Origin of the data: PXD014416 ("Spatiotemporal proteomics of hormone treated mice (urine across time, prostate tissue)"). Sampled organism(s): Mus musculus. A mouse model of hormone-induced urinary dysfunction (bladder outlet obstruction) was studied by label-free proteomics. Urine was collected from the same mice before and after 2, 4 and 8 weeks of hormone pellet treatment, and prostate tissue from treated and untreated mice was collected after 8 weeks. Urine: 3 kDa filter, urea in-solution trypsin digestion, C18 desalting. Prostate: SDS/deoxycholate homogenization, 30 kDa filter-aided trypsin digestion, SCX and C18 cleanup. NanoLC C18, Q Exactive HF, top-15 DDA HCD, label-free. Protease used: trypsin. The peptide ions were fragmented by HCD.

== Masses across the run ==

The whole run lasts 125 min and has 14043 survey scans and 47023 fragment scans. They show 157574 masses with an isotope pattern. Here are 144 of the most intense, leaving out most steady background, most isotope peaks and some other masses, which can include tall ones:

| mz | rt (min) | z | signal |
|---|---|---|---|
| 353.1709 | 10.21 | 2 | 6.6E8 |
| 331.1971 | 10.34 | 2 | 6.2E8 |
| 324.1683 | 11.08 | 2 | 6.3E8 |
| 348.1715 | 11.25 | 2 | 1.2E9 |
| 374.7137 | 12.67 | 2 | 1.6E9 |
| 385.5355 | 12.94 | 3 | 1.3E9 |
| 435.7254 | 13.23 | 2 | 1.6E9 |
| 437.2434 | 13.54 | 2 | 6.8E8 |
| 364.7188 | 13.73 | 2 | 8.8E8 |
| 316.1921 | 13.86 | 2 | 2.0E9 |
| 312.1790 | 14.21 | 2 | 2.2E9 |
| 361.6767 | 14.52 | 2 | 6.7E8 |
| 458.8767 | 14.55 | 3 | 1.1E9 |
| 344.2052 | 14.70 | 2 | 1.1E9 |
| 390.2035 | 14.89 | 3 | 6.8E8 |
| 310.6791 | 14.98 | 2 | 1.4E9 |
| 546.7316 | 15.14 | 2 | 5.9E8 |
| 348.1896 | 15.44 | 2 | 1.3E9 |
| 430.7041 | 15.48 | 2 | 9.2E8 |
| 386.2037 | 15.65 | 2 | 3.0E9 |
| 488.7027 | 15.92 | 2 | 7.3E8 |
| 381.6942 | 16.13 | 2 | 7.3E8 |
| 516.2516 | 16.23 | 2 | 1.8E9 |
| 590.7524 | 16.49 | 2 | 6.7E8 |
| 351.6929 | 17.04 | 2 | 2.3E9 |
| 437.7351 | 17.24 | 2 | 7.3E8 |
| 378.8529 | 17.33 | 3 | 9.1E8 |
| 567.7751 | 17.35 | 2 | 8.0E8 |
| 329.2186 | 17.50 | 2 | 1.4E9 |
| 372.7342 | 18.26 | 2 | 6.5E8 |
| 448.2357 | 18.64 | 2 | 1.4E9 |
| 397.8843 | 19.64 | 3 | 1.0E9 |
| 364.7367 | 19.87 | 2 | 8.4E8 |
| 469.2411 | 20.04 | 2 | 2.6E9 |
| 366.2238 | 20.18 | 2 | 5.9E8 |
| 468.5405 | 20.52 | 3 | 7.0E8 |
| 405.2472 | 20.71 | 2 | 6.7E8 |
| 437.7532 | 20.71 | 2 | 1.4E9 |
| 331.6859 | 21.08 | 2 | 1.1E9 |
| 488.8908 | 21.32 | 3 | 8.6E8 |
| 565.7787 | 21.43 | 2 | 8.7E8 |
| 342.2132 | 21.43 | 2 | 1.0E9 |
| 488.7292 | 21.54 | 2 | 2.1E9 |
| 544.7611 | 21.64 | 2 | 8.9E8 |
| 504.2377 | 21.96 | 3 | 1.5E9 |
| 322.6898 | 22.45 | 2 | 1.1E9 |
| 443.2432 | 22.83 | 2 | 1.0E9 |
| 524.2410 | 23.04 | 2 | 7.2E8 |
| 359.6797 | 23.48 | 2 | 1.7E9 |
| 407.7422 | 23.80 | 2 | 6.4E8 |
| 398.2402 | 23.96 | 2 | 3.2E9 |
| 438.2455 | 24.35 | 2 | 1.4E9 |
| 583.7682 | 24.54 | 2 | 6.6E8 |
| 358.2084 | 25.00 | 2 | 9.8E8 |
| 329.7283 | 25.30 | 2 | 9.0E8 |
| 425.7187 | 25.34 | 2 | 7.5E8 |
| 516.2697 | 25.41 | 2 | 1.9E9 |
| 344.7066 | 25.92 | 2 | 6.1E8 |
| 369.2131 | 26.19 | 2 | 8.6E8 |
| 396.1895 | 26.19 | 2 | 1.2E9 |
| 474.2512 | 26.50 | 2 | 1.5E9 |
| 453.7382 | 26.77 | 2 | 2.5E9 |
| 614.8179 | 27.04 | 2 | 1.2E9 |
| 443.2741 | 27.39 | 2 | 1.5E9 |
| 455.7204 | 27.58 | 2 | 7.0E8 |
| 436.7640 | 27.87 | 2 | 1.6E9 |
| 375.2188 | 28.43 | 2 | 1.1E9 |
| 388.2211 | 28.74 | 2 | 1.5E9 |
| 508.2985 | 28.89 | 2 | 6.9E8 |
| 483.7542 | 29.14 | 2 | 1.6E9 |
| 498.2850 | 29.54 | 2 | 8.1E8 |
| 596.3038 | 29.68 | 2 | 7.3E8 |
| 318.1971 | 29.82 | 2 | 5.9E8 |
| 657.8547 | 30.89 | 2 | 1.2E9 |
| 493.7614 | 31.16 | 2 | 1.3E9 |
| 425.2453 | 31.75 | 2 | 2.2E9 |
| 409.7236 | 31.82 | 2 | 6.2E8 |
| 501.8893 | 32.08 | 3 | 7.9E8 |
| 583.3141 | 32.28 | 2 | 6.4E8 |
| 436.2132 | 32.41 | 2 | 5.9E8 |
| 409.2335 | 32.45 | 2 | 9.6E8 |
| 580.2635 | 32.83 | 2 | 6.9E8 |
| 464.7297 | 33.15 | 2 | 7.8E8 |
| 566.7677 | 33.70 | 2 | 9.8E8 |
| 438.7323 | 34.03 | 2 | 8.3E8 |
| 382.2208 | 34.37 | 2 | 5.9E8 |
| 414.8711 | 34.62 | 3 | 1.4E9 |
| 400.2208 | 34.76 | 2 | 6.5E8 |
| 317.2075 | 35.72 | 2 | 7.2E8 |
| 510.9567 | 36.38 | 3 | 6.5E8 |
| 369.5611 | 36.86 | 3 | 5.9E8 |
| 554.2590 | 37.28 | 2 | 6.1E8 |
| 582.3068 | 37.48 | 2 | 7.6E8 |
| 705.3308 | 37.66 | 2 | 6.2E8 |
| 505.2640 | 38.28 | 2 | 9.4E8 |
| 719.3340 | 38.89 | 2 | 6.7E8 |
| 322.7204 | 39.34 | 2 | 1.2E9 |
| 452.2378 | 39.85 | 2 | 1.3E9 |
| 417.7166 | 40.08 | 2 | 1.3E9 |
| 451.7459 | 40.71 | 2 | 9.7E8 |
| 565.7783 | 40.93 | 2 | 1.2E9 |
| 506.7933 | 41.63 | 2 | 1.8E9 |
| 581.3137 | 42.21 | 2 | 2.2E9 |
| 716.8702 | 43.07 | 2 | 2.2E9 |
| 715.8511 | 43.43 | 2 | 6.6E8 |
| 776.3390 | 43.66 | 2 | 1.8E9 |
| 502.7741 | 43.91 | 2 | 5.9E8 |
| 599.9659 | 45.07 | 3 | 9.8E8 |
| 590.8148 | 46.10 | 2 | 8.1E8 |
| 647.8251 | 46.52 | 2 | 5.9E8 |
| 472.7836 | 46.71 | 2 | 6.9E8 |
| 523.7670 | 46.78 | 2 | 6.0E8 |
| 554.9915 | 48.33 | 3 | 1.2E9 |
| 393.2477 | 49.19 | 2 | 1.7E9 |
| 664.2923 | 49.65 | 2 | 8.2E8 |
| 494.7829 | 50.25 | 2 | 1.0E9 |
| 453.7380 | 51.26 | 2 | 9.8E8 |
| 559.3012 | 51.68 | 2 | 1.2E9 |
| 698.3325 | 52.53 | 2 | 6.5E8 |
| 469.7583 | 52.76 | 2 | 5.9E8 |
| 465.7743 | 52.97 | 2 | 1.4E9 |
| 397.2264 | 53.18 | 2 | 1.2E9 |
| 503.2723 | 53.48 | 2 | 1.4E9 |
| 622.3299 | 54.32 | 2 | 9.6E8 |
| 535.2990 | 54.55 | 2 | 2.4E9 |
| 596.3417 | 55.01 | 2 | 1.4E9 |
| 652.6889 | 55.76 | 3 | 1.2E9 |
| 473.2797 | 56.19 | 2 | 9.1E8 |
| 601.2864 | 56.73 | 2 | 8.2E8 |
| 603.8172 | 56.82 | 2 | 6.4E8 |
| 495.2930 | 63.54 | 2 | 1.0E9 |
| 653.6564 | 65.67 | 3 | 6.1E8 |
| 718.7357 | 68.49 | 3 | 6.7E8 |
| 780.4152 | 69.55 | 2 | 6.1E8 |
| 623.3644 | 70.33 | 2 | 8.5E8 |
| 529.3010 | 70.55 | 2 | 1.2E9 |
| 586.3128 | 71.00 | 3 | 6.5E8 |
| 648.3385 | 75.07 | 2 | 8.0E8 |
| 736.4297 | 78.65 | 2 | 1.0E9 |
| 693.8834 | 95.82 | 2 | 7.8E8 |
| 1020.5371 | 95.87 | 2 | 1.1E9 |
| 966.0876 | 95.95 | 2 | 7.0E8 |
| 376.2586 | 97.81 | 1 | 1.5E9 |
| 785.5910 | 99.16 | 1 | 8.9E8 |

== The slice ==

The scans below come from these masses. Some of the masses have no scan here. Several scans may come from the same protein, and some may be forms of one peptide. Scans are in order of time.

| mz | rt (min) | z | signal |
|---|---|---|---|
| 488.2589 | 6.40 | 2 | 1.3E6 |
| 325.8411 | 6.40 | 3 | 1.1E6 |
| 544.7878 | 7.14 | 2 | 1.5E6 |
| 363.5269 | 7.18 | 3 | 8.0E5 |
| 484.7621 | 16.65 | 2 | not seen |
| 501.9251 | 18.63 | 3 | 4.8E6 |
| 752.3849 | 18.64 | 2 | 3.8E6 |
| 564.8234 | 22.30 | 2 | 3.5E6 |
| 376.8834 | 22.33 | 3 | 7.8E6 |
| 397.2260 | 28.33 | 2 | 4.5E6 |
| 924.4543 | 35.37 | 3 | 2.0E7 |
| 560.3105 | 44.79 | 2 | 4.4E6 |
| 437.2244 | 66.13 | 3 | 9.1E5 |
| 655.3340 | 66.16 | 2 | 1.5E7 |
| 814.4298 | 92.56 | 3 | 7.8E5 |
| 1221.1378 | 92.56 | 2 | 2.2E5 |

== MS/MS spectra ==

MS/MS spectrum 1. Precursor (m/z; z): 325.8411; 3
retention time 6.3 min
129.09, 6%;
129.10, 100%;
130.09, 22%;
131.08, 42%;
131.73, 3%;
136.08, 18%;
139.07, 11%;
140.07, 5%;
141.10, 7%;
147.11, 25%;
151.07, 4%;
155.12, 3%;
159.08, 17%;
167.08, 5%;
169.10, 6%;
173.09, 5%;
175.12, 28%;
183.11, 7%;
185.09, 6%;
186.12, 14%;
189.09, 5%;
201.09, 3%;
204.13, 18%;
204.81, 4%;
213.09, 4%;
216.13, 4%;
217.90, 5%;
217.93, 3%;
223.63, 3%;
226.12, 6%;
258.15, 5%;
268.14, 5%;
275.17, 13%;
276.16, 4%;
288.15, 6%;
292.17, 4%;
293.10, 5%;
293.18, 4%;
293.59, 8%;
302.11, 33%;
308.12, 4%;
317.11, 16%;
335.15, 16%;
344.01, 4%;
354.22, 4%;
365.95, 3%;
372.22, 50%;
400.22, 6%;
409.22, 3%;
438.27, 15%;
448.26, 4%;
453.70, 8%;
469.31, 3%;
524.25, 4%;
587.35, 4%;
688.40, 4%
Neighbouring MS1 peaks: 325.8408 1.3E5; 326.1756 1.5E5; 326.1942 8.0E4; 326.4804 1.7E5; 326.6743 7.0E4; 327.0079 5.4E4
What each peak is: 147.11 -> y1, 204.13 -> y2, 275.17 -> y3, 372.22 -> y4, 587.35 -> y6, 688.40 -> y7, 159.08 -> b2, 129.10 -> y1-H2O, 130.09 -> y1-NH3, 186.12 -> y2-H2O, 258.15 -> y3-NH3, 354.22 -> y4-H2O, 400.22 -> y8-H2O++, 131.08 -> a2, 226.12 -> internal-PAG
Candidate peptides:
1) SAETSKPAGK	firm
Source protein: Myosin light chain kinase, smooth muscle (Mylk, Q6PDN3)

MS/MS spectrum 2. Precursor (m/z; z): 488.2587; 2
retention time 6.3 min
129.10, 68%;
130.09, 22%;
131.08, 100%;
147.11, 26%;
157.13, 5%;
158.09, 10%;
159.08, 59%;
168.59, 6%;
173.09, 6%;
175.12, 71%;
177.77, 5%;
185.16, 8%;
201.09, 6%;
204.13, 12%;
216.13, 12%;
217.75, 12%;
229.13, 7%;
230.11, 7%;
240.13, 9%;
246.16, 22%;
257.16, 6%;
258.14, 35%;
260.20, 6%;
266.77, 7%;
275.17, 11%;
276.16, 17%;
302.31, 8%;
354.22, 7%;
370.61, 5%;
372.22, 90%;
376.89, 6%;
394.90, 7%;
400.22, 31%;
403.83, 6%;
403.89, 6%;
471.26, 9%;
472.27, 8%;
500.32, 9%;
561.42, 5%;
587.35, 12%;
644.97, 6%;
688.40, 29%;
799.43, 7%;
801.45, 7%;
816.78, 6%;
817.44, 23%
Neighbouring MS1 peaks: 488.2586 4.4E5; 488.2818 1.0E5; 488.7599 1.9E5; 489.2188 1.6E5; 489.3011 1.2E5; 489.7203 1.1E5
Same neutral mass as scan 1, at another charge and at about the same time. The peaks in common include scan 1's b2, y1, y2, y3, y4, y6 and y7.
What each peak is: 147.11 -> y1, 204.13 -> y2, 275.17 -> y3, 372.22 -> y4, 500.32 -> y5, 587.35 -> y6, 688.40 -> y7, 817.44 -> y8, 159.08 -> b2, 129.10 -> y1-H2O, 130.09 -> y1-NH3, 258.14 -> y3-NH3, 354.22 -> y4-H2O, 799.43 -> y8-H2O, 400.22 -> y8-H2O++, 131.08 -> a2, 173.09 -> internal-AE-CO, 201.09 -> internal-AE, 216.13 -> internal-SK
Candidate peptides:
1) SAETSKPAGK	firm
Source protein: Myosin light chain kinase, smooth muscle (Mylk, Q6PDN3)

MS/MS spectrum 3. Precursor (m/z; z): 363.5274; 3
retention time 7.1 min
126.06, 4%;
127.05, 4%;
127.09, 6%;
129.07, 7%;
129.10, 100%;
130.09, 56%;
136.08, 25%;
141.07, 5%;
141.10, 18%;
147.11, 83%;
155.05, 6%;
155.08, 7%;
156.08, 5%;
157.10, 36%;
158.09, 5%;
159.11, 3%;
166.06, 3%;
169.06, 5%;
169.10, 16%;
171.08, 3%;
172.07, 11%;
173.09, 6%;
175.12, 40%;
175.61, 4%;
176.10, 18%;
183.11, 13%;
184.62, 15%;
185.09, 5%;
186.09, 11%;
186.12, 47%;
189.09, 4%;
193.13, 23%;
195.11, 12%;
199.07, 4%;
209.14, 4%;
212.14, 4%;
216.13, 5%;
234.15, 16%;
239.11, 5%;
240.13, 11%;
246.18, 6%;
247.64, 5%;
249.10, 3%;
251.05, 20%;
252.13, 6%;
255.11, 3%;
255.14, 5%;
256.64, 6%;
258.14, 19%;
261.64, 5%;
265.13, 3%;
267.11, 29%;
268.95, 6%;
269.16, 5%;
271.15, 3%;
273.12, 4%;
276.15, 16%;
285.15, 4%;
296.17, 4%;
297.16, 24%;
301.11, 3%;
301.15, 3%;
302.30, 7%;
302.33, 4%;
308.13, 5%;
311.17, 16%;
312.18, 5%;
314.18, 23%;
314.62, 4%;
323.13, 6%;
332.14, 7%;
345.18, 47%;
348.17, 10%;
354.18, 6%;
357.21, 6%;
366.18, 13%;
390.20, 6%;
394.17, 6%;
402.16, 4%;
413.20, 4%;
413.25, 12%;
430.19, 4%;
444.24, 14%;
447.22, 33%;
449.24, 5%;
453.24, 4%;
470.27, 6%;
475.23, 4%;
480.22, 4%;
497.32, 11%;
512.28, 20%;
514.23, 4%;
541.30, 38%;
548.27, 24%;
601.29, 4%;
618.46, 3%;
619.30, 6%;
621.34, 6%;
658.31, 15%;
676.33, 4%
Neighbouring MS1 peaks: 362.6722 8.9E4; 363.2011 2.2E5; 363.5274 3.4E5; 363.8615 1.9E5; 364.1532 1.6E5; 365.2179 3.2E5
What each peak is: 147.11 -> y1, 276.15 -> y2, 390.20 -> y3, 447.22 -> y4, 548.27 -> y5, 619.30 -> y6, 676.33 -> y7, 186.12 -> b2, 314.18 -> b3, 413.25 -> b4, 470.27 -> b5, 129.10 -> y1-H2O, 130.09 -> y1-NH3, 258.14 -> y2-H2O, 430.19 -> y4-NH3, 601.29 -> y6-H2O, 301.15 -> y6-H2O++, 658.31 -> y7-H2O, 169.10 -> b2-NH3, 296.17 -> b3-H2O, 297.16 -> b3-NH3, 453.24 -> b5-NH3, 285.15 -> internal-GQV, 402.16 -> internal-TGNE
Candidate peptides:
1) KGQVGATGNEK	firm
Source protein: Myosin light chain kinase, smooth muscle (Mylk, Q6PDN3)

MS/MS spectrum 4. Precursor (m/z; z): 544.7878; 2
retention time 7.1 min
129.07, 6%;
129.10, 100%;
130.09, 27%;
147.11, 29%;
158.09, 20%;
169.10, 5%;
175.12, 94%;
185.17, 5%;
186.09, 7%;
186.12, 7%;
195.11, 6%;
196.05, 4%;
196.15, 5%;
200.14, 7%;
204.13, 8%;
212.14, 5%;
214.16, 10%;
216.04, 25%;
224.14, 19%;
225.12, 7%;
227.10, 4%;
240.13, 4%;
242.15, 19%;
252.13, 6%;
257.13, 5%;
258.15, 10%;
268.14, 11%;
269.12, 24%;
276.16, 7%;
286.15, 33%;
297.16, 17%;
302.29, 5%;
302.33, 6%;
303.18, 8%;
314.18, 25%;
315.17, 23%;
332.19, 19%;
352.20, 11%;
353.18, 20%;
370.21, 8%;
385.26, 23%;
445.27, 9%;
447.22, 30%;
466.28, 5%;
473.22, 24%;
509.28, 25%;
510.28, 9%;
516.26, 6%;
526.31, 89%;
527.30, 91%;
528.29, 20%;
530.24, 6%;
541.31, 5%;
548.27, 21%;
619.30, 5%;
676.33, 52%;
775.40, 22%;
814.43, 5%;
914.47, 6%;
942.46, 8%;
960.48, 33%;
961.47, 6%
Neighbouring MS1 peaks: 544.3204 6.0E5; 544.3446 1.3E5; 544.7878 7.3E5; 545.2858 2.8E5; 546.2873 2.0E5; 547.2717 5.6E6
Same neutral mass as scan 3, in a different charge state and at about the same time. Shared peaks include that scan's b2, b3, y1, y2, y4, y5, y6 and y7.
What each peak is: 147.11 -> y1, 276.16 -> y2, 447.22 -> y4, 548.27 -> y5, 619.30 -> y6, 676.33 -> y7, 775.40 -> y8, 960.48 -> y10, 186.12 -> b2, 314.18 -> b3, 541.31 -> b6, 942.46 -> b10, 129.10 -> y1-H2O, 130.09 -> y1-NH3, 258.15 -> y2-H2O, 169.10 -> b2-NH3, 297.16 -> b3-NH3, 914.47 -> a10
Candidate peptides:
1) KGQVGATGNEK	firm
Source protein: Myosin light chain kinase, smooth muscle (Mylk, Q6PDN3)

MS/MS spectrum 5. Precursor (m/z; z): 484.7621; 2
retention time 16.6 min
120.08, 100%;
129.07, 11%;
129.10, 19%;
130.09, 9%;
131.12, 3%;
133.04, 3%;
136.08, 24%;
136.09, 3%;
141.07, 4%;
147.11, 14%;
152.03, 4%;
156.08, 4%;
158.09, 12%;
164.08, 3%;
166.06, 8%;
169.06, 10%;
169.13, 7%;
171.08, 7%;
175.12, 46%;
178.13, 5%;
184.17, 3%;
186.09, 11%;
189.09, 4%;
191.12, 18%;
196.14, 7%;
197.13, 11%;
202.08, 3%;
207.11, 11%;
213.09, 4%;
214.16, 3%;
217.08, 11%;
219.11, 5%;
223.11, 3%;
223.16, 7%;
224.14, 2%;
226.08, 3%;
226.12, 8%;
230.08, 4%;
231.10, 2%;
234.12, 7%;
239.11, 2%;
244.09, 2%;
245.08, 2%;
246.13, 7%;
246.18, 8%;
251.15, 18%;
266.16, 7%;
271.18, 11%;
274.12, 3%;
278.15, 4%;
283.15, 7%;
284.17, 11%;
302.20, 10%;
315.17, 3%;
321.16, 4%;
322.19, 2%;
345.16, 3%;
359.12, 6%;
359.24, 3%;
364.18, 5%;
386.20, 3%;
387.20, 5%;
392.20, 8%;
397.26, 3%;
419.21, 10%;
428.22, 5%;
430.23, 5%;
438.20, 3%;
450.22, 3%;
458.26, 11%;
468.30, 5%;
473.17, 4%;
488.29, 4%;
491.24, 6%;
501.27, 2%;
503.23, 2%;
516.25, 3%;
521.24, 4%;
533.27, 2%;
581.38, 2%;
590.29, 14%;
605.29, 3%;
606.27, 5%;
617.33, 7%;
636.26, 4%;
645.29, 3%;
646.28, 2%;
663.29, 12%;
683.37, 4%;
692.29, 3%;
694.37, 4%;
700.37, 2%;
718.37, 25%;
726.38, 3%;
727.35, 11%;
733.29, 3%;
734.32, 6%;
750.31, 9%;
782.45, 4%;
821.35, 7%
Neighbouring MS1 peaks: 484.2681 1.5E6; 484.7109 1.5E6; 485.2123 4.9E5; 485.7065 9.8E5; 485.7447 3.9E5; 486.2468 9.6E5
What each peak is: 175.12 -> y1, 359.24 -> y3, 488.29 -> y4, 617.33 -> y5, 718.37 -> y6, 428.22 -> y7++, 251.15 -> b2, 158.09 -> y1-NH3, 271.18 -> y2-NH3, 419.21 -> y7-H2O++, 223.16 -> a2
Candidate peptides:
1) LHTEEAIR	firm
Source protein: Myosin light chain kinase, smooth muscle (Mylk, Q6PDN3)
Looks chimeric with: FANDENMK (2+, m/z 484.71): 147.11 -> y1, 219.11 -> b2, 278.15 -> y2, 392.20 -> y3, 521.24 -> y4, 750.31 -> y6, 821.35 -> y7

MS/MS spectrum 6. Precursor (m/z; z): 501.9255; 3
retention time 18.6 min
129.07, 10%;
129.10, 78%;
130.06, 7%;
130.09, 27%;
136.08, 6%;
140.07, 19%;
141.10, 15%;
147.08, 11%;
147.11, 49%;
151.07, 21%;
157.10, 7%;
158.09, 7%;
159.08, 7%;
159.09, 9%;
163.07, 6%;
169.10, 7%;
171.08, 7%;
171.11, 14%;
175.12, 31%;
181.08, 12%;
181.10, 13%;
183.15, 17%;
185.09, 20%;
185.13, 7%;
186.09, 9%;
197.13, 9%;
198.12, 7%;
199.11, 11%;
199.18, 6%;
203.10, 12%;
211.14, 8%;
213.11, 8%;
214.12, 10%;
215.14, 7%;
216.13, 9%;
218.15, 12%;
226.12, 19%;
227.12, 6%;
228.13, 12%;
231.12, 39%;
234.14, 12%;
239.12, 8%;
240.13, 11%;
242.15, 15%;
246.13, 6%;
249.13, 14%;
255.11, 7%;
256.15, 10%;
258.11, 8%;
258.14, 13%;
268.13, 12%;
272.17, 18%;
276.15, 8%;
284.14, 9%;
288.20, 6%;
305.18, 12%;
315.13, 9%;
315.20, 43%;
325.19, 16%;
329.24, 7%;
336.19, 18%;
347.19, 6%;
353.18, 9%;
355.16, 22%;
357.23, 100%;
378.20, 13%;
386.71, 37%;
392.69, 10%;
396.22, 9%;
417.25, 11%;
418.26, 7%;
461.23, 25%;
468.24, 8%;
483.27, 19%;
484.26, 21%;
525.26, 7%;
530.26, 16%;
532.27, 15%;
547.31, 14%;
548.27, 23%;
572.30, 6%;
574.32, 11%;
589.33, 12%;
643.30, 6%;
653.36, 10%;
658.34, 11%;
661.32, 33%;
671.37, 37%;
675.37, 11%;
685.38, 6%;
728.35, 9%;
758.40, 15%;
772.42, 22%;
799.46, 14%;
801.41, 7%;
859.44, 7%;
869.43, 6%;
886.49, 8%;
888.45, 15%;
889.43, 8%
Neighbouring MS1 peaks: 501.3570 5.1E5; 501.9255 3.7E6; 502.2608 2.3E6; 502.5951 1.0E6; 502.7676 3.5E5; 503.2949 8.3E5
What each peak is: 147.11 -> y1, 276.15 -> y2, 347.19 -> y3, 574.32 -> y5, 671.37 -> y6, 336.19 -> y6++, 758.40 -> y7, 859.44 -> y8, 216.13 -> b2, 461.23 -> b5, 231.12 -> b5++, 548.27 -> b6, 129.10 -> y1-H2O, 130.09 -> y1-NH3, 258.14 -> y2-H2O, 653.36 -> y6-H2O, 198.12 -> b2-H2O, 199.11 -> b2-NH3, 530.26 -> b6-H2O, 728.35 -> b8-H2O, 315.13 -> internal-NAE, 325.19 -> internal-PIN, 396.22 -> internal-PINA, 525.26 -> internal-PINAE
Candidate peptides:
1) KSSTGSPTSPINAEK	firm
Source protein: Myosin light chain kinase, smooth muscle (Mylk, Q6PDN3)

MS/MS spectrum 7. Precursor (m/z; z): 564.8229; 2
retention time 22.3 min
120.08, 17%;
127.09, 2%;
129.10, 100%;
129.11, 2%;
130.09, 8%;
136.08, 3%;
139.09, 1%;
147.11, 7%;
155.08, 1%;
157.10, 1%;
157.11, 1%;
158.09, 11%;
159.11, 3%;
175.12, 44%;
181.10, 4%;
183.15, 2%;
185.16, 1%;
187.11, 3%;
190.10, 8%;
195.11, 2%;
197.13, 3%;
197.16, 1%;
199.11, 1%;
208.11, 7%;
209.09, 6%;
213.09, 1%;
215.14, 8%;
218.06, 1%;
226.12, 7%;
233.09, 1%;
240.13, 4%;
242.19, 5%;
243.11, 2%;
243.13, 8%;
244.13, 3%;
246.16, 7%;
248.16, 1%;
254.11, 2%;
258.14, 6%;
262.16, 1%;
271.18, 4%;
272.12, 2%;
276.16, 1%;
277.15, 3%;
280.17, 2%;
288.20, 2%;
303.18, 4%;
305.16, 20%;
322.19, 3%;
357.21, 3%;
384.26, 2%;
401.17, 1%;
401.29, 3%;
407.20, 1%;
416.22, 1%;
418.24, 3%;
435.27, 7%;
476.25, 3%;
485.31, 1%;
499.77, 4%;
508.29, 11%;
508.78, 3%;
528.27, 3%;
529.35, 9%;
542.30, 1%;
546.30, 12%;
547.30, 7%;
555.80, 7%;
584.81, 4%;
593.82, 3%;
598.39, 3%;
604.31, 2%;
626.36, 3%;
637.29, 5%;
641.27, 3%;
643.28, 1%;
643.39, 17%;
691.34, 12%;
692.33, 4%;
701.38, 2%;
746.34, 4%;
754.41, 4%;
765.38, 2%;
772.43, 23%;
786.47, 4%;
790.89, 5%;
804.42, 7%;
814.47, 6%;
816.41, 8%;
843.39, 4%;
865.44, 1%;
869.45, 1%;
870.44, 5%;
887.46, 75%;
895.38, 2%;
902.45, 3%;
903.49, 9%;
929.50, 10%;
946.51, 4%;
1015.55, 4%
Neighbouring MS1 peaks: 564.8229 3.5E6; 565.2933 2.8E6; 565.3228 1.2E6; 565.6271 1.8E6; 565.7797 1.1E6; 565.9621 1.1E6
What each peak is: 175.12 -> y1, 288.20 -> y2, 401.29 -> y3, 529.35 -> y5, 643.39 -> y6, 772.43 -> y7, 887.46 -> y8, 1015.55 -> y9, 508.29 -> y9++, 242.19 -> b2, 357.21 -> b3, 157.11 -> y1-H2O, 158.09 -> y1-NH3, 271.18 -> y2-NH3, 384.26 -> y3-NH3, 626.36 -> y6-NH3, 754.41 -> y7-H2O, 869.45 -> y8-H2O, 870.44 -> y8-NH3, 499.77 -> y9-NH3++, 243.11 -> internal-NGA, 129.11 -> immonium R
Candidate peptides:
1) LKDENGALIR	firm
Source protein: Protein phosphatase 1 regulatory subunit 12A (Ppp1r12a, Q9DBR7) (or a close relative)
Looks chimeric with: QPVLSQTEAR (2+, m/z 564.80): 226.12 -> b2, 246.16 -> y2, 476.25 -> y4, 604.31 -> y5, 691.34 -> y6, 804.42 -> y7, 903.49 -> y8

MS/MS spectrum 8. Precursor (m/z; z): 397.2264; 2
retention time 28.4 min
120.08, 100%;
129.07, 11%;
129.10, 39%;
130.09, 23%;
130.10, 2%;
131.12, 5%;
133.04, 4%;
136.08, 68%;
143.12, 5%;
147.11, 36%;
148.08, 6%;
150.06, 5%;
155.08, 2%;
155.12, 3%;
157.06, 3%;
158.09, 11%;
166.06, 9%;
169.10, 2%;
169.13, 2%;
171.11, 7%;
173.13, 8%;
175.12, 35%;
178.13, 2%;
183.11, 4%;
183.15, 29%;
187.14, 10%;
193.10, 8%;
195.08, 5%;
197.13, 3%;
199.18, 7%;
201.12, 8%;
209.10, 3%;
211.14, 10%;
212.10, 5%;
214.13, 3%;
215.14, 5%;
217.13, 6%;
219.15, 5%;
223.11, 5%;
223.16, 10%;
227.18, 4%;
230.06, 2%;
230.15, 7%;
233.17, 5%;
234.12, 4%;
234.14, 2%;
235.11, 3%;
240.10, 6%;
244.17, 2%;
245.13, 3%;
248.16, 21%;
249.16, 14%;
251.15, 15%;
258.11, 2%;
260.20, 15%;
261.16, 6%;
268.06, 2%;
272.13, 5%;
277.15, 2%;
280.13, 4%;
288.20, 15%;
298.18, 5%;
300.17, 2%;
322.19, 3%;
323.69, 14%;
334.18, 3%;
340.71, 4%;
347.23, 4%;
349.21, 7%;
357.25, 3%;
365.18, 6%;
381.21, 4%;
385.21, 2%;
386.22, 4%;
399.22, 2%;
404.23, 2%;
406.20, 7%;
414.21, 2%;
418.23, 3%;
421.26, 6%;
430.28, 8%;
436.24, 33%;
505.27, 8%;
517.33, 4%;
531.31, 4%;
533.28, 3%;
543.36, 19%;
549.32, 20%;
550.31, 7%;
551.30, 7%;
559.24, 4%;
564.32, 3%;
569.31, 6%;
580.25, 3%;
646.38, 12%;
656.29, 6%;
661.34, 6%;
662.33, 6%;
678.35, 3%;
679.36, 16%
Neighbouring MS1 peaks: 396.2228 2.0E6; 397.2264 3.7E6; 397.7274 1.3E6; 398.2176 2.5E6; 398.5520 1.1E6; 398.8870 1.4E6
What each peak is: 147.11 -> y1, 248.16 -> y2, 349.21 -> y3, 436.24 -> y4, 549.32 -> y5, 646.38 -> y6, 323.69 -> y6++, 245.13 -> b2, 129.10 -> y1-H2O, 130.09 -> y1-NH3, 230.15 -> y2-H2O, 418.23 -> y4-H2O, 531.31 -> y5-H2O, 217.13 -> a2, 298.18 -> internal-PIS, 399.22 -> internal-PIST, 120.08 -> immonium F
Candidate peptides:
1) FPISTTK	firm
Source protein: Protein phosphatase 1 regulatory subunit 12A (Ppp1r12a, Q9DBR7)

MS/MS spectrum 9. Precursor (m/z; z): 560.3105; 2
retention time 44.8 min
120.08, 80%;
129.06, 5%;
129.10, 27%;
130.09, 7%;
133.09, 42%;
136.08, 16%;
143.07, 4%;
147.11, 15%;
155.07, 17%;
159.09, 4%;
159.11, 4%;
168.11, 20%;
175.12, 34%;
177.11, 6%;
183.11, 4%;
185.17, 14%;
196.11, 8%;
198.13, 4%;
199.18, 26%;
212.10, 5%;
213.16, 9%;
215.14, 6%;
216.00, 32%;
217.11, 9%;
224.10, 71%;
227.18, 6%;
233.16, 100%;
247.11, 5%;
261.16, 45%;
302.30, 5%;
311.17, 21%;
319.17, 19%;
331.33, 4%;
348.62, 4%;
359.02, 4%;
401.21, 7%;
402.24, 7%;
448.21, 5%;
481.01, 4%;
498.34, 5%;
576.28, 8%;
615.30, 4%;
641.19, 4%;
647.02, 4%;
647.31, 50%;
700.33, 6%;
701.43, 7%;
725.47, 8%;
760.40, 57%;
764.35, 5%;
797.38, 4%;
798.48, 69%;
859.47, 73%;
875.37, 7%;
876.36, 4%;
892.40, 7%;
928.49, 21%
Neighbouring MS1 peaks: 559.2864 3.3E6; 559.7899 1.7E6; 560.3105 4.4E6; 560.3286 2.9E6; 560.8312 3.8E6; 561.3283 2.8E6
What each peak is: 175.12 -> y1, 319.17 -> y3, 448.21 -> y4, 576.28 -> y5, 647.31 -> y6, 760.40 -> y7, 859.47 -> y8, 261.16 -> b2, 233.16 -> a2, 185.17 -> internal-IV-CO, 213.16 -> internal-IV, 120.08 -> immonium F
Candidate peptides:
1) FIVLAQEGSR	firm
Source protein: Myosin light chain kinase, smooth muscle (Mylk, Q6PDN3)

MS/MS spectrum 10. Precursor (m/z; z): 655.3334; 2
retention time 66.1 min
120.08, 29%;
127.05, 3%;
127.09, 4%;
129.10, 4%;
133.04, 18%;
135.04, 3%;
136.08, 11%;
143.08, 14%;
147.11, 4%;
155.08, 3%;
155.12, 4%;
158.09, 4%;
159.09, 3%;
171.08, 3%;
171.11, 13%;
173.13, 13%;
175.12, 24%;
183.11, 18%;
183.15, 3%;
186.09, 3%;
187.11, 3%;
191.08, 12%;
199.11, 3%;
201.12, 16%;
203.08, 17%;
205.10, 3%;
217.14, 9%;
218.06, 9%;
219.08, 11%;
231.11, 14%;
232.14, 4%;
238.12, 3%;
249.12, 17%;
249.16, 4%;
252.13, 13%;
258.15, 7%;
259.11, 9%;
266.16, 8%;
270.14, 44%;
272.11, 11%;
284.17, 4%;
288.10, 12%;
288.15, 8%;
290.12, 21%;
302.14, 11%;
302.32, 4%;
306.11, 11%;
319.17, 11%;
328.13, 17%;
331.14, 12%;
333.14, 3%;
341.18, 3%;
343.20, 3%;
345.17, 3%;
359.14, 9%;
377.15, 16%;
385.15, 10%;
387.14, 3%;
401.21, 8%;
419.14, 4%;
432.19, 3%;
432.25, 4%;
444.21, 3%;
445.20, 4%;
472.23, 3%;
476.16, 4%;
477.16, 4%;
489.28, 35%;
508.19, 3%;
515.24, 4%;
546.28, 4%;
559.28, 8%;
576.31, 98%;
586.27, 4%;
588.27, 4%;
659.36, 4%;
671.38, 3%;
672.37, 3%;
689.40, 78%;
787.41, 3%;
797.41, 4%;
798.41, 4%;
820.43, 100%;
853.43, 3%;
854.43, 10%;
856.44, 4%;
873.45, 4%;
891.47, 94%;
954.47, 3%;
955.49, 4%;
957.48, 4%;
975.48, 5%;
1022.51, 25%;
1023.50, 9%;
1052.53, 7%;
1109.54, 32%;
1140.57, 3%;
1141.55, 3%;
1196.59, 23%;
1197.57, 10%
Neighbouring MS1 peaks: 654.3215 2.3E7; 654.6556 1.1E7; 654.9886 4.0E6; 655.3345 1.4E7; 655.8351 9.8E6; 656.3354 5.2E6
What each peak is: 175.12 -> y1, 232.14 -> y2, 319.17 -> y3, 489.28 -> y5, 576.31 -> y6, 689.40 -> y7, 820.43 -> y8, 891.47 -> y9, 1022.51 -> y10, 1109.54 -> y11, 201.12 -> b2, 288.15 -> b3, 158.09 -> y1-NH3, 302.14 -> y3-NH3, 559.28 -> y6-NH3, 671.38 -> y7-H2O, 672.37 -> y7-NH3, 873.45 -> y9-H2O, 183.11 -> b2-H2O, 270.14 -> b3-H2O, 173.13 -> a2, 171.11 -> internal-GL, 191.08 -> internal-SM-CO, 203.08 -> internal-MA, 219.08 -> internal-SM, 258.15 -> internal-ISG, 272.11 -> internal-SMA-H2O, 288.10 -> internal-SSM-H2O, 290.12 -> internal-SMA, 306.11 -> internal-SSM, 377.15 -> internal-SSMA
Candidate peptides:
1) LSSMAMISGLSGR	firm
Source protein: Myosin light chain kinase, smooth muscle (Mylk, Q6PDN3)

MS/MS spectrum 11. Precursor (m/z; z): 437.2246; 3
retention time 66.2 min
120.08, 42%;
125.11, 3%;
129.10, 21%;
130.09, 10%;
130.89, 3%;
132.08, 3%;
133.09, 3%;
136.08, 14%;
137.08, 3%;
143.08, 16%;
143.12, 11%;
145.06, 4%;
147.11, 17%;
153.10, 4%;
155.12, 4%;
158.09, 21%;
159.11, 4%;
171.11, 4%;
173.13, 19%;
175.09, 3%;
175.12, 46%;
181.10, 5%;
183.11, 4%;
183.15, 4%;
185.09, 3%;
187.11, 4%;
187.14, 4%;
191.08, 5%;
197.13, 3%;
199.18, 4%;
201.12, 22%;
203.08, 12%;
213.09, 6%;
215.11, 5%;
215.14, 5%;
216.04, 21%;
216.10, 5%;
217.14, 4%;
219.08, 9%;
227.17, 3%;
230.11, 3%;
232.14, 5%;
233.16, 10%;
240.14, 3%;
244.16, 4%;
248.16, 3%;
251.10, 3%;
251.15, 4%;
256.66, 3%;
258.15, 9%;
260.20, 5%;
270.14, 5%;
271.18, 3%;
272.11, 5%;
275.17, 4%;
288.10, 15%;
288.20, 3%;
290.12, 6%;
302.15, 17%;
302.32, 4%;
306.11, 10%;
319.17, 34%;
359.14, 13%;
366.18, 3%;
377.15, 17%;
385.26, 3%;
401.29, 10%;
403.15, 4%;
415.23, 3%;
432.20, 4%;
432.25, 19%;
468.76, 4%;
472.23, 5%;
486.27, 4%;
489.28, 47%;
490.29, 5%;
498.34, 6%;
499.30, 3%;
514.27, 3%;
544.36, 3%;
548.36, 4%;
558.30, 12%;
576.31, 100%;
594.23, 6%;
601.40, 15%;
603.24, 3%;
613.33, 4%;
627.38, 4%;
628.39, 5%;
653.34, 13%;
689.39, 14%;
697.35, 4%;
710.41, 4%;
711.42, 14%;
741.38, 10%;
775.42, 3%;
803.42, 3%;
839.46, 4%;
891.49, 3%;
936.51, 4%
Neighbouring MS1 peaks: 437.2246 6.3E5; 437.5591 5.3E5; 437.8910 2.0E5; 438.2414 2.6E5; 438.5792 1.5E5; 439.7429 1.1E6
Same neutral mass as scan 10, in a different charge state and at about the same time. The peaks in common include scan 10's b2, y1, y2, y3, y5, y6 and y7.
What each peak is: 175.12 -> y1, 232.14 -> y2, 319.17 -> y3, 432.25 -> y4, 489.28 -> y5, 576.31 -> y6, 689.39 -> y7, 201.12 -> b2, 158.09 -> y1-NH3, 215.11 -> y2-NH3, 302.15 -> y3-NH3, 415.23 -> y4-NH3, 558.30 -> y6-H2O, 183.11 -> b2-H2O, 270.14 -> b3-H2O, 472.23 -> b5-H2O, 173.13 -> a2, 143.12 -> internal-GL-CO, 145.06 -> internal-SG, 171.11 -> internal-GL, 175.09 -> internal-MA-CO, 191.08 -> internal-SM-CO, 203.08 -> internal-MA, 219.08 -> internal-SM, 240.14 -> internal-ISG-H2O, 258.15 -> internal-ISG, 272.11 -> internal-SMA-H2O, 288.10 -> internal-SSM-H2O, 290.12 -> internal-SMA, 306.11 -> internal-SSM, 377.15 -> internal-SSMA
Candidate peptides:
1) LSSMAMISGLSGR	firm
Source protein: Myosin light chain kinase, smooth muscle (Mylk, Q6PDN3)

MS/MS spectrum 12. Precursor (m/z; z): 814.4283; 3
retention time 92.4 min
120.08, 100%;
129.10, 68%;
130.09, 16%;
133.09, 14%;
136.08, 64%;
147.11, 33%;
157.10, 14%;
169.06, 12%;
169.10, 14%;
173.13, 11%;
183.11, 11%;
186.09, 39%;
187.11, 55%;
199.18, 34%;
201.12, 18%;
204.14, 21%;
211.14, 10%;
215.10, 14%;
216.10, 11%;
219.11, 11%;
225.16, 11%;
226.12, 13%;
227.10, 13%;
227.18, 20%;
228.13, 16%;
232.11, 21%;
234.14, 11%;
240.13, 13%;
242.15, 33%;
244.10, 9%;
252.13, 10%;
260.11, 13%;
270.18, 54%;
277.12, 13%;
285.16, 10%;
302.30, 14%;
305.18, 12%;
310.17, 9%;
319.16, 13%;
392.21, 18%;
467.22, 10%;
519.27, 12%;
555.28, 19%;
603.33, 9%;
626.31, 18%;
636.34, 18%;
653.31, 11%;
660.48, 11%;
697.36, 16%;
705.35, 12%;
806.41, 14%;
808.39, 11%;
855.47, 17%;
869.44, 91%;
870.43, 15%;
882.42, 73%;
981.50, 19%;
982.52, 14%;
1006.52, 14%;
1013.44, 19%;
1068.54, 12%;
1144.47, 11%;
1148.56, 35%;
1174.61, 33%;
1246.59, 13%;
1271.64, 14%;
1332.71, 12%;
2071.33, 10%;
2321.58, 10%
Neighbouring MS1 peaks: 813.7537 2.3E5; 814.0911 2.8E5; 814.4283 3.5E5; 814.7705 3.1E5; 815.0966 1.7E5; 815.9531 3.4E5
What each peak is: 147.11 -> y1, 204.14 -> y2, 319.16 -> y3, 519.27 -> y5, 705.35 -> y6, 806.41 -> y7, 1006.52 -> y9, 1174.61 -> y11, 1271.64 -> y12, 636.34 -> y12++, 227.18 -> b2, 855.47 -> b7, 129.10 -> y1-H2O, 130.09 -> y1-NH3, 187.11 -> y2-NH3, 199.18 -> a2
Candidate peptides:
1) LLLQC(+57.02)QVISDPPATVTWSLN(+0.98)GK	firm
Source protein: Myosin light chain kinase, smooth muscle (Mylk, Q6PDN3)

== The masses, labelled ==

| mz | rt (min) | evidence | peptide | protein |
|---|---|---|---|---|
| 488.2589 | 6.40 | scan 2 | SAETSKPAGK | Mylk |
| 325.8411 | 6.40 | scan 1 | SAETSKPAGK | Mylk |
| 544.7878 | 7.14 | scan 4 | KGQVGATGNEK | Mylk |
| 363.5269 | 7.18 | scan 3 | KGQVGATGNEK | Mylk |
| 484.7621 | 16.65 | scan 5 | LHTEEAIR | Mylk |
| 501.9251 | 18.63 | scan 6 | KSSTGSPTSPINAEK | Mylk |
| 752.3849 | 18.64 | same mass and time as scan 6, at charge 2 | KSSTGSPTSPINAEK | Mylk |
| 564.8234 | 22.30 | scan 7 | LKDENGALIR | Ppp1r12a (or a close relative) |
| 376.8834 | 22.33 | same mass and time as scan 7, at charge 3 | LKDENGALIR | Ppp1r12a (or a close relative) |
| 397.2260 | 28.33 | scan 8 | FPISTTK | Ppp1r12a |
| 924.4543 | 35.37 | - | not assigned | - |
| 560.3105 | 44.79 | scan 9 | FIVLAQEGSR | Mylk |
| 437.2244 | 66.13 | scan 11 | LSSMAMISGLSGR | Mylk |
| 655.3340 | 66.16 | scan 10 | LSSMAMISGLSGR | Mylk |
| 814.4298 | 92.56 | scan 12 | LLLQC(+57.02)QVISDPPATVTWSLN(+0.98)GK | Mylk |
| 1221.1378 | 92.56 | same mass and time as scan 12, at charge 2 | LLLQC(+57.02)QVISDPPATVTWSLN(+0.98)GK | Mylk |

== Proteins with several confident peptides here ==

- Scans 1, 2, 3, 4, 5, 6, 9, 10, 11 and 12: 7 peptides of Myosin light chain kinase, smooth muscle (Mylk, Q6PDN3). These scans cover residues 869-876, 1078-1087, 1101-1111, 1137-1158, 1165-1174 and 1780-1807 of its 1941 residues.
- Scans 7 and 8: 2 peptides of Protein phosphatase 1 regulatory subunit 12A (Ppp1r12a, Q9DBR7). These scans cover residues 414-420 and 1013-1022 of its 1029 residues. 1 of the peptides could also come from a close relative.